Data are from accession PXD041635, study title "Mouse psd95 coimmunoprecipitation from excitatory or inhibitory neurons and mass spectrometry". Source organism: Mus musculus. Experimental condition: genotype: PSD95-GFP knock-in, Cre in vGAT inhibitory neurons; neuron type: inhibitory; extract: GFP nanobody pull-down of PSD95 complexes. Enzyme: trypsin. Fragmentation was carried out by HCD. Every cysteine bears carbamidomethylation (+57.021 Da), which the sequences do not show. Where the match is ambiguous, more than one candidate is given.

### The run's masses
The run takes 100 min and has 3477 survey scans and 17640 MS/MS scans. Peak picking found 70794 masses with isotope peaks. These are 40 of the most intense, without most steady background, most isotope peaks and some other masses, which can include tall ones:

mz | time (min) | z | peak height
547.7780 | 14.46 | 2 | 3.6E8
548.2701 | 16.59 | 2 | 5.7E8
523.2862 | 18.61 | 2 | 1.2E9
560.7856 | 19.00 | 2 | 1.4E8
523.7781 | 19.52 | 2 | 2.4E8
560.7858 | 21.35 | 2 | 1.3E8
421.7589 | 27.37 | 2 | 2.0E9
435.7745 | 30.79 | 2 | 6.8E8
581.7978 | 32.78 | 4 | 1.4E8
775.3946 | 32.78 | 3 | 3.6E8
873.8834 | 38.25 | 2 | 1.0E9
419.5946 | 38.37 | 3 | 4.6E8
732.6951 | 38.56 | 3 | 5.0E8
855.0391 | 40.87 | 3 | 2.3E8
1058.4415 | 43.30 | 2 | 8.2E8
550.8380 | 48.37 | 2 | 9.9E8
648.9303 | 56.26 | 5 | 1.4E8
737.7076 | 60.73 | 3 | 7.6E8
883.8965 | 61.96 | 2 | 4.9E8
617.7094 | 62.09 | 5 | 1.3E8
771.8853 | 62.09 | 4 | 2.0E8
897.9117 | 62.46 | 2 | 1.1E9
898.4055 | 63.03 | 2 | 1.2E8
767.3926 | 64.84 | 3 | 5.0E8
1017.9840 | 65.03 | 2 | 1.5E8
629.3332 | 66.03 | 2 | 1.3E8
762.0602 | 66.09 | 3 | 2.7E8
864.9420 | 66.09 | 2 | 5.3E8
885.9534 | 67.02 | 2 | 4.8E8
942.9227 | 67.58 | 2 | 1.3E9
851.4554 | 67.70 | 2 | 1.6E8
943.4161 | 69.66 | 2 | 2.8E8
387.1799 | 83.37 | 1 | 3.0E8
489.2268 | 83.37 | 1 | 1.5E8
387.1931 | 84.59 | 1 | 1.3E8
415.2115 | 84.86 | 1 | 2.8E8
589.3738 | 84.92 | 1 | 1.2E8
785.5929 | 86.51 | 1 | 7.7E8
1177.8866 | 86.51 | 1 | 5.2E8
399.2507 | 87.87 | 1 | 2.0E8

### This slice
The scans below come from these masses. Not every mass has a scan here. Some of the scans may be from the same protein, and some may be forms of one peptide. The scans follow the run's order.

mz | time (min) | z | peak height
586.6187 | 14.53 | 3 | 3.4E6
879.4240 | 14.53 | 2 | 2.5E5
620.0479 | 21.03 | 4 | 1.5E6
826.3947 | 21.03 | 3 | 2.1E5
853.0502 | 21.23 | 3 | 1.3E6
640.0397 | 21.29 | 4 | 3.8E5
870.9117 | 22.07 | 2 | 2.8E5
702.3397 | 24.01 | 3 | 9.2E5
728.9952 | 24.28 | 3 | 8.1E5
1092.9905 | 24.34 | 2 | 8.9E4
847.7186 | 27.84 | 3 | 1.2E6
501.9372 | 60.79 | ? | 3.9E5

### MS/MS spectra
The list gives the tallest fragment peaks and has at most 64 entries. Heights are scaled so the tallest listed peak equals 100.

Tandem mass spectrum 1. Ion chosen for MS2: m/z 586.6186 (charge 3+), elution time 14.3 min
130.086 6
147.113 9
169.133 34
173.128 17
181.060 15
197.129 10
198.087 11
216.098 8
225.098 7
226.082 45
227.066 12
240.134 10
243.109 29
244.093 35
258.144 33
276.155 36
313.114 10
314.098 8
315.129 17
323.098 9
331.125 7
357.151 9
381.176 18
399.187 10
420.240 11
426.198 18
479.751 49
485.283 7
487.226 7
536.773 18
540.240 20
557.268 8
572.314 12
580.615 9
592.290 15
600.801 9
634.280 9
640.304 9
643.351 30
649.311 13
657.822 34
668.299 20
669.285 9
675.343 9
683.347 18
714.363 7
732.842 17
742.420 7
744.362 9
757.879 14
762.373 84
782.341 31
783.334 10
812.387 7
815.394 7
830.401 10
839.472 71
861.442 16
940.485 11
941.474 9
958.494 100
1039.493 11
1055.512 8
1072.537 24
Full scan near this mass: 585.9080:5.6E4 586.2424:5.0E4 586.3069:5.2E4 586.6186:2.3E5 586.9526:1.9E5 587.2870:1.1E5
Peptide: QDSLNQNPVSQRDEK, probability 99%
Source protein: Glutamate receptor ionotropic, NMDA 2A (Grin2a, P35436)
Peaks accounted for:
958.494 y(8)+
762.373 y(6)+
479.751 y(8)++
226.082 b(2)-H2O+
276.155 y(2)+
244.093 b(2)+
169.133 int. PV-CO
657.822 y(11)++
258.144 y(2)-H2O+
782.341 b(7)-H2O+
243.109 int. NQ
1072.537 y(9)+
668.299 b(6)-H2O+
540.240 b(5)-H2O+
536.773 y(9)++
683.347 int. PVSQRD
426.198 b(4)-H2O+
732.842 b(13)-H2O++
861.442 y(7)+
592.290 y(10)-NH3++
757.879 y(13)++
649.311 y(11)-NH3++
227.066 b(2)-NH3+
940.485 y(8)-H2O+
313.114 b(3)-H2O+
197.129 int. PV
669.285 b(6)-NH3+
147.113 y(1)+
941.474 y(8)-NH3+
600.801 y(10)++
357.151 int. NQN
744.362 y(6)-H2O+
580.615 prec-H2O+++
675.343 y(5)+
1055.512 y(9)-NH3+
314.098 b(3)-NH3+
216.098 a(2)+
487.226 int. SQRD
714.363 y(12)++
815.394 y(14)++
331.125 b(3)+
130.086 y(1)-NH3+

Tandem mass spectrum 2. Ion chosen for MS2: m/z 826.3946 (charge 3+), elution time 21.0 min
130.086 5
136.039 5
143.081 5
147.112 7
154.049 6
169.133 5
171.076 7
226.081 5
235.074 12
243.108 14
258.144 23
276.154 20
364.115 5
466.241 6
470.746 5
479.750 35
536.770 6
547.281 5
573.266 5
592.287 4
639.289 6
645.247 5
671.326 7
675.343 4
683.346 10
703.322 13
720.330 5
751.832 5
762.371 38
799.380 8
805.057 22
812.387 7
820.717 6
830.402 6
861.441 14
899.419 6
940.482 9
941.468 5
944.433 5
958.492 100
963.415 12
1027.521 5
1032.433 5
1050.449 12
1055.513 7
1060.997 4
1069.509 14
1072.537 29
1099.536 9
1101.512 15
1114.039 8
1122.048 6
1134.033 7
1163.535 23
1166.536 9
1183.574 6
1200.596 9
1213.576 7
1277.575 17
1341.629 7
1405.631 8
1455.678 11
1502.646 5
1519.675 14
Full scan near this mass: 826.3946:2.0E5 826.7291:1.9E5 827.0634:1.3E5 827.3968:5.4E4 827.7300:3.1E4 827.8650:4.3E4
Against scan 1, this peptide measures about 719.33 Da heavier. Recurring here: that scan's y(2)+, y(5)+, y(6)+, y(7)+, y(8)+, y(8)++, y(9)+ and y(9)++. Moved by the same mass: that scan's b(2)+ to 963.415 (b(8)+ here), b(3)+ to 1050.449 (b(9)+ here).
Peptide: SM(ox)ESLRQDSLNQNPVSQRDEK, probability 99%
Source protein: Glutamate receptor ionotropic, NMDA 2A (Grin2a, P35436)
Peaks accounted for:
958.492 y(8)+
762.371 y(6)+
479.750 y(8)++
1072.537 y(9)+
1163.535 b(10)+
258.144 y(2)-H2O+
805.057 prec-CH4SO+++
276.154 y(2)+
1277.575 b(11)+
1101.512 b(19)++
861.441 y(7)+
243.108 int. NQ
1519.675 b(13)+
703.322 b(12)++
1050.449 b(9)+
235.074 b(2)+
963.415 b(8)+
1455.678 b(13)-CH4SO+
683.346 int. PVSQRD
1200.596 y(10)+
940.482 y(8)-H2O+
1099.536 b(10)-CH4SO+
1405.631 b(12)+
1213.576 b(11)-CH4SO+
1341.629 b(12)-CH4SO+
147.112 y(1)+
1055.513 y(9)-NH3+
171.076 b(2)-CH4SO+
899.419 b(8)-CH4SO+
639.289 b(11)++
820.717 prec-NH3+++
536.770 y(9)++
1122.048 y(19)++
1183.574 y(10)-NH3+
547.281 y(4)+
573.266 b(10)-H2O++
364.115 b(3)+
1502.646 b(13)-NH3+
941.468 y(8)-NH3+
130.086 y(1)-NH3+
470.746 y(8)-H2O++
751.832 b(13)-NH3++
720.330 b(6)+
1032.433 b(9)-H2O+
675.343 y(5)+
592.287 y(10)-NH3++

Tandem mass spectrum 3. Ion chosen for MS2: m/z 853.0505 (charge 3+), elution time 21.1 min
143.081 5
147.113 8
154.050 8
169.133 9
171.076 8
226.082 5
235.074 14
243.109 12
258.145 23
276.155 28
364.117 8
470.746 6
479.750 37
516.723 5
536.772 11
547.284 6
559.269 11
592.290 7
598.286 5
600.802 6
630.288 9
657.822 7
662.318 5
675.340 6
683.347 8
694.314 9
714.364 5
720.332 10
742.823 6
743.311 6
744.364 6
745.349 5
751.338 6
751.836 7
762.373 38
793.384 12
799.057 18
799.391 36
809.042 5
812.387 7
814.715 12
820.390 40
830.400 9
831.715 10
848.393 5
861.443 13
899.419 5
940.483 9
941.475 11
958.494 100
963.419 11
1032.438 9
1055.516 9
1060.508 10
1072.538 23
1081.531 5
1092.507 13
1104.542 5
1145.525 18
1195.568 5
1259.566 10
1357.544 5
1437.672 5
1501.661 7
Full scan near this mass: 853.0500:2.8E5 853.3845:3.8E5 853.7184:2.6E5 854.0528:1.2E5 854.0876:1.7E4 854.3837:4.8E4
Compared with scan 2, the neutral mass is about 79.97 Da heavier. Shared peaks include that scan's y(4)+, y(5)+, y(6)+, y(7)+, y(8)+, y(8)++, y(9)+ and y(9)++. Moved by the same mass, divided by the ion's charge: scan 2's b(11)+ to 1357.544, b(12)++ to 743.311.
Peptide: SM(ox)ESLRQDS(ph)LNQNPVSQRDEK, probability 99%
Source protein: Glutamate receptor ionotropic, NMDA 2A (Grin2a, P35436)
Peaks accounted for:
958.494 y(8)+
820.390 prec-H3PO4+++
762.373 y(6)+
479.750 y(8)++
276.155 y(2)+
1072.538 y(9)+
258.145 y(2)-H2O+
1145.525 b(10)-H3PO4+
235.074 b(2)+
1092.507 b(19)-H3PO4++
861.443 y(7)+
243.109 int. NQ
963.419 b(8)+
941.475 y(8)-NH3+
536.772 y(9)++
720.332 b(6)+
831.715 prec-CH4SO+++
1259.566 b(11)-H3PO4+
1032.438 b(9)-H3PO4+
940.483 y(8)-H2O+
694.314 b(12)-H3PO4++
630.288 b(11)-H3PO4++
1055.516 y(9)-NH3+
147.113 y(1)+
171.076 b(2)-CH4SO+
683.347 int. PVSQRD
364.117 b(3)+
592.290 y(10)-NH3++
1501.661 b(13)-H3PO4+
657.822 y(11)++
751.836 b(13)-H3PO4++ M+1
675.340 y(5)+
744.364 y(6)-H2O+
600.802 y(10)++
470.746 y(8)-H2O++
547.284 y(4)+
751.338 b(13)-H3PO4++
743.311 b(12)++
1357.544 b(11)+
714.364 y(12)++
516.723 b(9)-H3PO4++
745.349 y(6)-NH3+
848.393 b(7)+
899.419 b(8)-CH4SO+

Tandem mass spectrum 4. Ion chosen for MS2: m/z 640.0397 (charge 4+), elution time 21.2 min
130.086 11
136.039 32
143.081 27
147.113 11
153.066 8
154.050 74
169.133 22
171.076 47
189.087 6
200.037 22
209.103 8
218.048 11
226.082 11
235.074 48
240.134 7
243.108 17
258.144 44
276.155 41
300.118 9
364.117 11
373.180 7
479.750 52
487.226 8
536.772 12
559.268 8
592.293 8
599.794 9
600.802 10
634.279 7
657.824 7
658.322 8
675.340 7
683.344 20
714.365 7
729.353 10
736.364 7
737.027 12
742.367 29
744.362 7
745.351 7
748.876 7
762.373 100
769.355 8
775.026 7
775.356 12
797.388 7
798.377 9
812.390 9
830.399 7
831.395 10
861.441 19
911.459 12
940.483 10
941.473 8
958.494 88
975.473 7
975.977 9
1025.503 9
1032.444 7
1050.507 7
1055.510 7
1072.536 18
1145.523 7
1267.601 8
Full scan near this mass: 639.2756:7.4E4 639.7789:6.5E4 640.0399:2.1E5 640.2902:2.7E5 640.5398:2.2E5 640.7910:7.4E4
Same neutral mass as scan 3, at another charge and at about the same time. Shared peaks include scan 3's y(7)+, y(8)+, y(8)++, y(9)+, y(9)++, y(10)++, y(11)++ and y(12)++.
Peptide: SM(ox)ESLRQDS(ph)LNQNPVSQRDEK, probability 80%; else SM(ox)ES(ph)LRQDSLNQNPVSQRDEK, probability 15%
The fragments leave the site open.
Source protein: Glutamate receptor ionotropic, NMDA 2A (Grin2a, P35436)
Peaks accounted for (top candidate):
762.373 y(6)+
958.494 y(8)+
479.750 y(8)++
235.074 b(2)+
171.076 b(2)-CH4SO+
258.144 y(2)-H2O+
276.155 y(2)+
683.344 int. PVSQRD
861.441 y(7)+
1072.536 y(9)+
243.108 int. NQ
775.356 y(19)+++ M+1
536.772 y(9)++
364.117 b(3)+
130.086 y(1)-NH3+
147.113 y(1)+
600.802 y(10)++
940.483 y(8)-H2O+
300.118 b(3)-CH4SO+
487.226 int. SQRD
658.322 y(11)++ M+1
592.293 y(10)-NH3++
941.473 y(8)-NH3+
744.362 y(6)-H2O+
748.876 y(13)-H3PO4++
745.351 y(6)-NH3+
373.180 y(6)-NH3++
1055.510 y(9)-NH3+
657.824 y(11)++
775.026 y(19)+++
714.365 y(12)++
1145.523 b(10)-H3PO4+
675.340 y(5)+
1032.444 b(9)-H3PO4+

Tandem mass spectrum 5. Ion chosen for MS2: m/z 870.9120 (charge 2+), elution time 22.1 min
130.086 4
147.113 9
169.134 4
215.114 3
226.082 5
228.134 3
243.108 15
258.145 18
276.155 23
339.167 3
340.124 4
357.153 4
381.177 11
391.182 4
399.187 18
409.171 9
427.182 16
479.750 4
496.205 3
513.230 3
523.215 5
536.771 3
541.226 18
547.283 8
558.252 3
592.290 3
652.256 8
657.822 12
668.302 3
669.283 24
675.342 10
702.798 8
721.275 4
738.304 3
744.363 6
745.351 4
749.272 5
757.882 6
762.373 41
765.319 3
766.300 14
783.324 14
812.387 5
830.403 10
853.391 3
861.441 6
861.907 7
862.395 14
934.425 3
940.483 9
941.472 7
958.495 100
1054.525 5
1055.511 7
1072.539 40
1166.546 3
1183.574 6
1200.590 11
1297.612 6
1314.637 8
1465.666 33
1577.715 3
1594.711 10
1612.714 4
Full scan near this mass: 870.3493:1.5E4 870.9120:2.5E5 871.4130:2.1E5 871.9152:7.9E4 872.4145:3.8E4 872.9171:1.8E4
Compared with scan 1, the neutral mass is about 17.02 Da lighter. The peaks in common include that scan's y(6)+, y(7)+, y(8)+, y(8)++, y(9)+, y(9)++, y(11)++ and y(13)++.
Peptide: (pyro)-QDSLNQNPVSQRDEK, probability 99%
Source protein: Glutamate receptor ionotropic, NMDA 2A (Grin2a, P35436)
Peaks accounted for:
958.495 y(8)+
762.373 y(6)+
1072.539 y(9)+
1465.666 b(13)+
669.283 b(6)+
276.155 y(2)+
258.145 y(2)-H2O+
541.226 b(5)+
399.187 a(4)+
427.182 b(4)+
243.108 int. NQ
766.300 b(7)-NH3+
862.395 prec-NH3++
783.324 b(7)+
657.822 y(11)++
1200.590 y(10)+
1594.711 b(14)+
675.342 y(5)+
409.171 b(4)-H2O+
940.483 y(8)-H2O+
147.113 y(1)+
1314.637 y(11)+
547.283 y(4)+
652.256 b(6)-NH3+
861.907 prec-H2O++
1055.511 y(9)-NH3+
941.472 y(8)-NH3+
861.441 y(7)+
1297.612 y(11)-NH3+
1183.574 y(10)-NH3+
757.882 y(13)++
744.363 y(6)-H2O+
1054.525 y(9)-H2O+
523.215 b(5)-H2O+
357.153 int. NQN
130.086 y(1)-NH3+
391.182 y(3)+
479.750 y(8)++
745.351 y(6)-NH3+
592.290 y(10)-NH3++
765.319 b(7)-H2O+
215.114 int. NQ-CO
228.134 int. LN
513.230 a(5)+
536.771 y(9)++

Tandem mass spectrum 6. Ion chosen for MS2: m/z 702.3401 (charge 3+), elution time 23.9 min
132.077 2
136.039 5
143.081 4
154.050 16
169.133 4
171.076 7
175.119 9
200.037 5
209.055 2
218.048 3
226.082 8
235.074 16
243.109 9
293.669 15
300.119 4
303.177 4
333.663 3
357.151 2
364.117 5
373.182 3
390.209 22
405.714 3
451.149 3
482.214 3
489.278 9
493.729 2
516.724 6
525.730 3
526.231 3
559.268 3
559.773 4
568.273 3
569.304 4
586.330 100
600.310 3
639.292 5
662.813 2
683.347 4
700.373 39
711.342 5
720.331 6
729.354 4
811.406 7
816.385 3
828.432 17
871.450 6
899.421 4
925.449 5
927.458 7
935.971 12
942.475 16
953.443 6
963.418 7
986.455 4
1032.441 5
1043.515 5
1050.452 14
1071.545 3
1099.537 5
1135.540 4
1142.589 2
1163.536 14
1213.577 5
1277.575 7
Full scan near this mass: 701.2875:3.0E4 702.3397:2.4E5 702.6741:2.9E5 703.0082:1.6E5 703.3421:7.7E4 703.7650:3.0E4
Relative to scan 2, the neutral mass is about 372.16 Da lighter. Recurring here: that scan's b(2)+, b(3)+, b(6)+, b(8)+, b(9)+, b(10)+, b(11)+ and b(11)++. Moved by the same mass: that scan's y(4)+ to 175.119 (y(1)+ here), y(5)+ to 303.177 (y(2)+ here), y(6)+ to 390.209 (y(3)+ here), y(7)+ to 489.278 (y(4)+ here), y(8)+ to 586.330 (y(5)+ here).
Peptide: SM(ox)ESLRQDSLNQNPVSQR, probability 99%
Source protein: Glutamate receptor ionotropic, NMDA 2A (Grin2a, P35436)
Peaks accounted for:
586.330 y(5)+
700.373 y(6)+
390.209 y(3)+
828.432 y(7)+
235.074 b(2)+
942.475 y(8)+
293.669 y(5)++
1163.536 b(10)+
1050.452 b(9)+
935.971 y(16)++
175.119 y(1)+
489.278 y(4)+
243.109 int. NQ
811.406 y(7)-NH3+
1277.575 b(11)+
171.076 b(2)-CH4SO+
963.418 b(8)+
927.458 y(16)-NH3++
871.450 y(15)++
720.331 b(6)+
516.724 b(9)-H2O++
639.292 b(11)++
1099.537 b(10)-CH4SO+
364.117 b(3)+
1032.441 b(9)-H2O+
1213.577 b(11)-CH4SO+
925.449 y(8)-NH3+
303.177 y(2)+
569.304 y(5)-NH3+
899.421 b(8)-CH4SO+
1135.540 a(10)+
683.347 y(6)-NH3+
300.119 b(3)-CH4SO+
986.455 b(9)-CH4SO+
373.182 y(3)-NH3+
526.231 b(9)++ M+1
525.730 b(9)++
451.149 b(4)+
405.714 y(7)-H2O++
482.214 b(8)++
1142.589 y(10)+
357.151 int. NQN

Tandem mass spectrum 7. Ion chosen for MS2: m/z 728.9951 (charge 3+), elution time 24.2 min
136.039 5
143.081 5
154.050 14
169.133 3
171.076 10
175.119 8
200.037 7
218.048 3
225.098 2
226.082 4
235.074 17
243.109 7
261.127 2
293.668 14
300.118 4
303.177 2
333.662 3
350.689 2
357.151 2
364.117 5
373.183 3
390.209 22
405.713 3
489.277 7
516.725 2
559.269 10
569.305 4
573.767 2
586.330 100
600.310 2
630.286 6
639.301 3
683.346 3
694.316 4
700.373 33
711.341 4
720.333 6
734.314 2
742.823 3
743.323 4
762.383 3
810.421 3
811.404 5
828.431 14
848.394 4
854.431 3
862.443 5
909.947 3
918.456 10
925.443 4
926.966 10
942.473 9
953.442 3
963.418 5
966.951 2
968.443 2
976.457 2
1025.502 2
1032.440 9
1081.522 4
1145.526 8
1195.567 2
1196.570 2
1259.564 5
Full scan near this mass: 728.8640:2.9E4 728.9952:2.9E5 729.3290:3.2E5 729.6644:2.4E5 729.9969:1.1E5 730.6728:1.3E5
Compared with scan 6, the neutral mass is about 79.97 Da heavier. Shared peaks include that scan's y(2)+, y(3)+, y(4)+, y(5)+, y(5)++, y(6)+, y(7)+ and y(8)+.
Peptide: SM(ox)ESLRQDS(ph)LNQNPVSQR, probability 99%
Source protein: Glutamate receptor ionotropic, NMDA 2A (Grin2a, P35436)
Peaks accounted for:
586.330 y(5)+
700.373 y(6)+
390.209 y(3)+
235.074 b(2)+
293.668 y(5)++
828.431 y(7)+
171.076 b(2)-CH4SO+
926.966 y(16)-H3PO4++
942.473 y(8)+
1032.440 b(9)-H3PO4+
1145.526 b(10)-H3PO4+
175.119 y(1)+
489.277 y(4)+
243.109 int. NQ
720.333 b(6)+
630.286 b(11)-H3PO4++
862.443 y(15)-H3PO4++
1259.564 b(11)-H3PO4+
811.404 y(7)-NH3+
364.117 b(3)+
963.418 b(8)+
300.118 b(3)-CH4SO+
569.305 y(5)-NH3+
925.443 y(8)-NH3+
694.316 b(12)-H3PO4++
848.394 b(7)+
683.346 y(6)-NH3+
810.421 y(7)-H2O+
405.713 y(7)-H2O++
762.383 y(13)-H3PO4++
373.183 y(3)-NH3+
357.151 int. NQN
516.725 b(9)-H3PO4++
303.177 y(2)+
350.689 y(6)++
966.951 y(16)-H2O++

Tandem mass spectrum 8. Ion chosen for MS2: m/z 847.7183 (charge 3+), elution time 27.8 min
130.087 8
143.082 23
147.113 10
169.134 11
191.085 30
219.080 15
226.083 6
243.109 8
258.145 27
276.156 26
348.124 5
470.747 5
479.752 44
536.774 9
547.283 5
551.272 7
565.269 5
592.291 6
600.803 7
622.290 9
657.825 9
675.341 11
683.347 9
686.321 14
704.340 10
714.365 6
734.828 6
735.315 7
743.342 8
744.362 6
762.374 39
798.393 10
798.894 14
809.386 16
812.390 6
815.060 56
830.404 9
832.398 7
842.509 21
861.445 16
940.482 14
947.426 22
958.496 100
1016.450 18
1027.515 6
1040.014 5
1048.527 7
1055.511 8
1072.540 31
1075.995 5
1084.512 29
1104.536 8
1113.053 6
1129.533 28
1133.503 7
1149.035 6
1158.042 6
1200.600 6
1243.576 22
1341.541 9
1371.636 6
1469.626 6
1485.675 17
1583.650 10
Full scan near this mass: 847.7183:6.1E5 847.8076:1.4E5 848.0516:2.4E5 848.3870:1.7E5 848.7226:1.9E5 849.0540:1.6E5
Against scan 3, this peptide measures about 16.00 Da lighter. Shared peaks include that scan's y(7)+, y(8)+, y(8)++, y(9)+, y(9)++, y(10)++, y(11)++ and y(12)++. Shifted by that mass: that scan's b(2)+ to 219.080, b(3)+ to 348.124, b(6)+ to 704.340, b(7)+ to 832.398, b(8)+ to 947.426.
Peptide: SMESLRQDS(ph)LNQNPVSQRDEK, probability 99%
Source protein: Glutamate receptor ionotropic, NMDA 2A (Grin2a, P35436)
Peaks accounted for:
958.496 y(8)+
815.060 prec-H3PO4+++
479.752 y(8)++
762.374 y(6)+
1072.540 y(9)+
191.085 a(2)+
1084.512 b(19)-H3PO4++
1129.533 b(10)-H3PO4+
258.145 y(2)-H2O+
276.156 y(2)+
1243.576 b(11)-H3PO4+
947.426 b(8)+
1016.450 b(9)-H3PO4+
1485.675 b(13)-H3PO4+
861.445 y(7)+
219.080 b(2)+
940.482 y(8)-H2O+
675.341 y(5)+
147.113 y(1)+
704.340 b(6)+
1583.650 b(13)+
1341.541 b(11)+
683.347 int. PVSQRD
622.290 b(11)-H3PO4++
657.825 y(11)++
536.774 y(9)++
1055.511 y(9)-NH3+
743.342 b(13)-H3PO4++
130.087 y(1)-NH3+
243.109 int. NQ
600.803 y(10)++
1133.503 b(19)++
1048.527 y(18)-H3PO4++
832.398 b(7)+
735.315 b(12)++
1149.035 b(20)-H3PO4++
1113.053 y(19)-H3PO4++
1200.600 y(10)+
744.362 y(6)-H2O+
1371.636 b(12)-H3PO4+
592.291 y(10)-NH3++
714.365 y(12)++
1075.995 b(18)++
547.283 y(4)+
565.269 b(10)-H3PO4++
470.747 y(8)-H2O++
348.124 b(3)+

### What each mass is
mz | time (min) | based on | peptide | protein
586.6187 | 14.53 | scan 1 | QDSLNQNPVSQRDEK | Grin2a
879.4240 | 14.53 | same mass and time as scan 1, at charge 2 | QDSLNQNPVSQRDEK | Grin2a
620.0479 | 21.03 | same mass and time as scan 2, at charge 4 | SM(ox)ESLRQDSLNQNPVSQRDEK | Grin2a
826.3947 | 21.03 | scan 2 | SM(ox)ESLRQDSLNQNPVSQRDEK | Grin2a
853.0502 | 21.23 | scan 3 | SM(ox)ESLRQDS(ph)LNQNPVSQRDEK | Grin2a
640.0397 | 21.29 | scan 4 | SM(ox)ESLRQDS(ph)LNQNPVSQRDEK (site uncertain) | Grin2a
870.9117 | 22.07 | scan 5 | (pyro)-QDSLNQNPVSQRDEK | Grin2a
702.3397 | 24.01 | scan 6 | SM(ox)ESLRQDSLNQNPVSQR | Grin2a
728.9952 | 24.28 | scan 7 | SM(ox)ESLRQDS(ph)LNQNPVSQR | Grin2a
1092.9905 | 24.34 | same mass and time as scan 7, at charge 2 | SM(ox)ESLRQDS(ph)LNQNPVSQR | Grin2a
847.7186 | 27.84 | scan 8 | SMESLRQDS(ph)LNQNPVSQRDEK | Grin2a
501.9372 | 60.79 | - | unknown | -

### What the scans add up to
- Scans 1, 2, 3, 4, 5, 6, 7 and 8: 3 peptides of Glutamate receptor ionotropic, NMDA 2A (Grin2a, P35436). These scans cover residues 1017-1037 of its 1464 residues.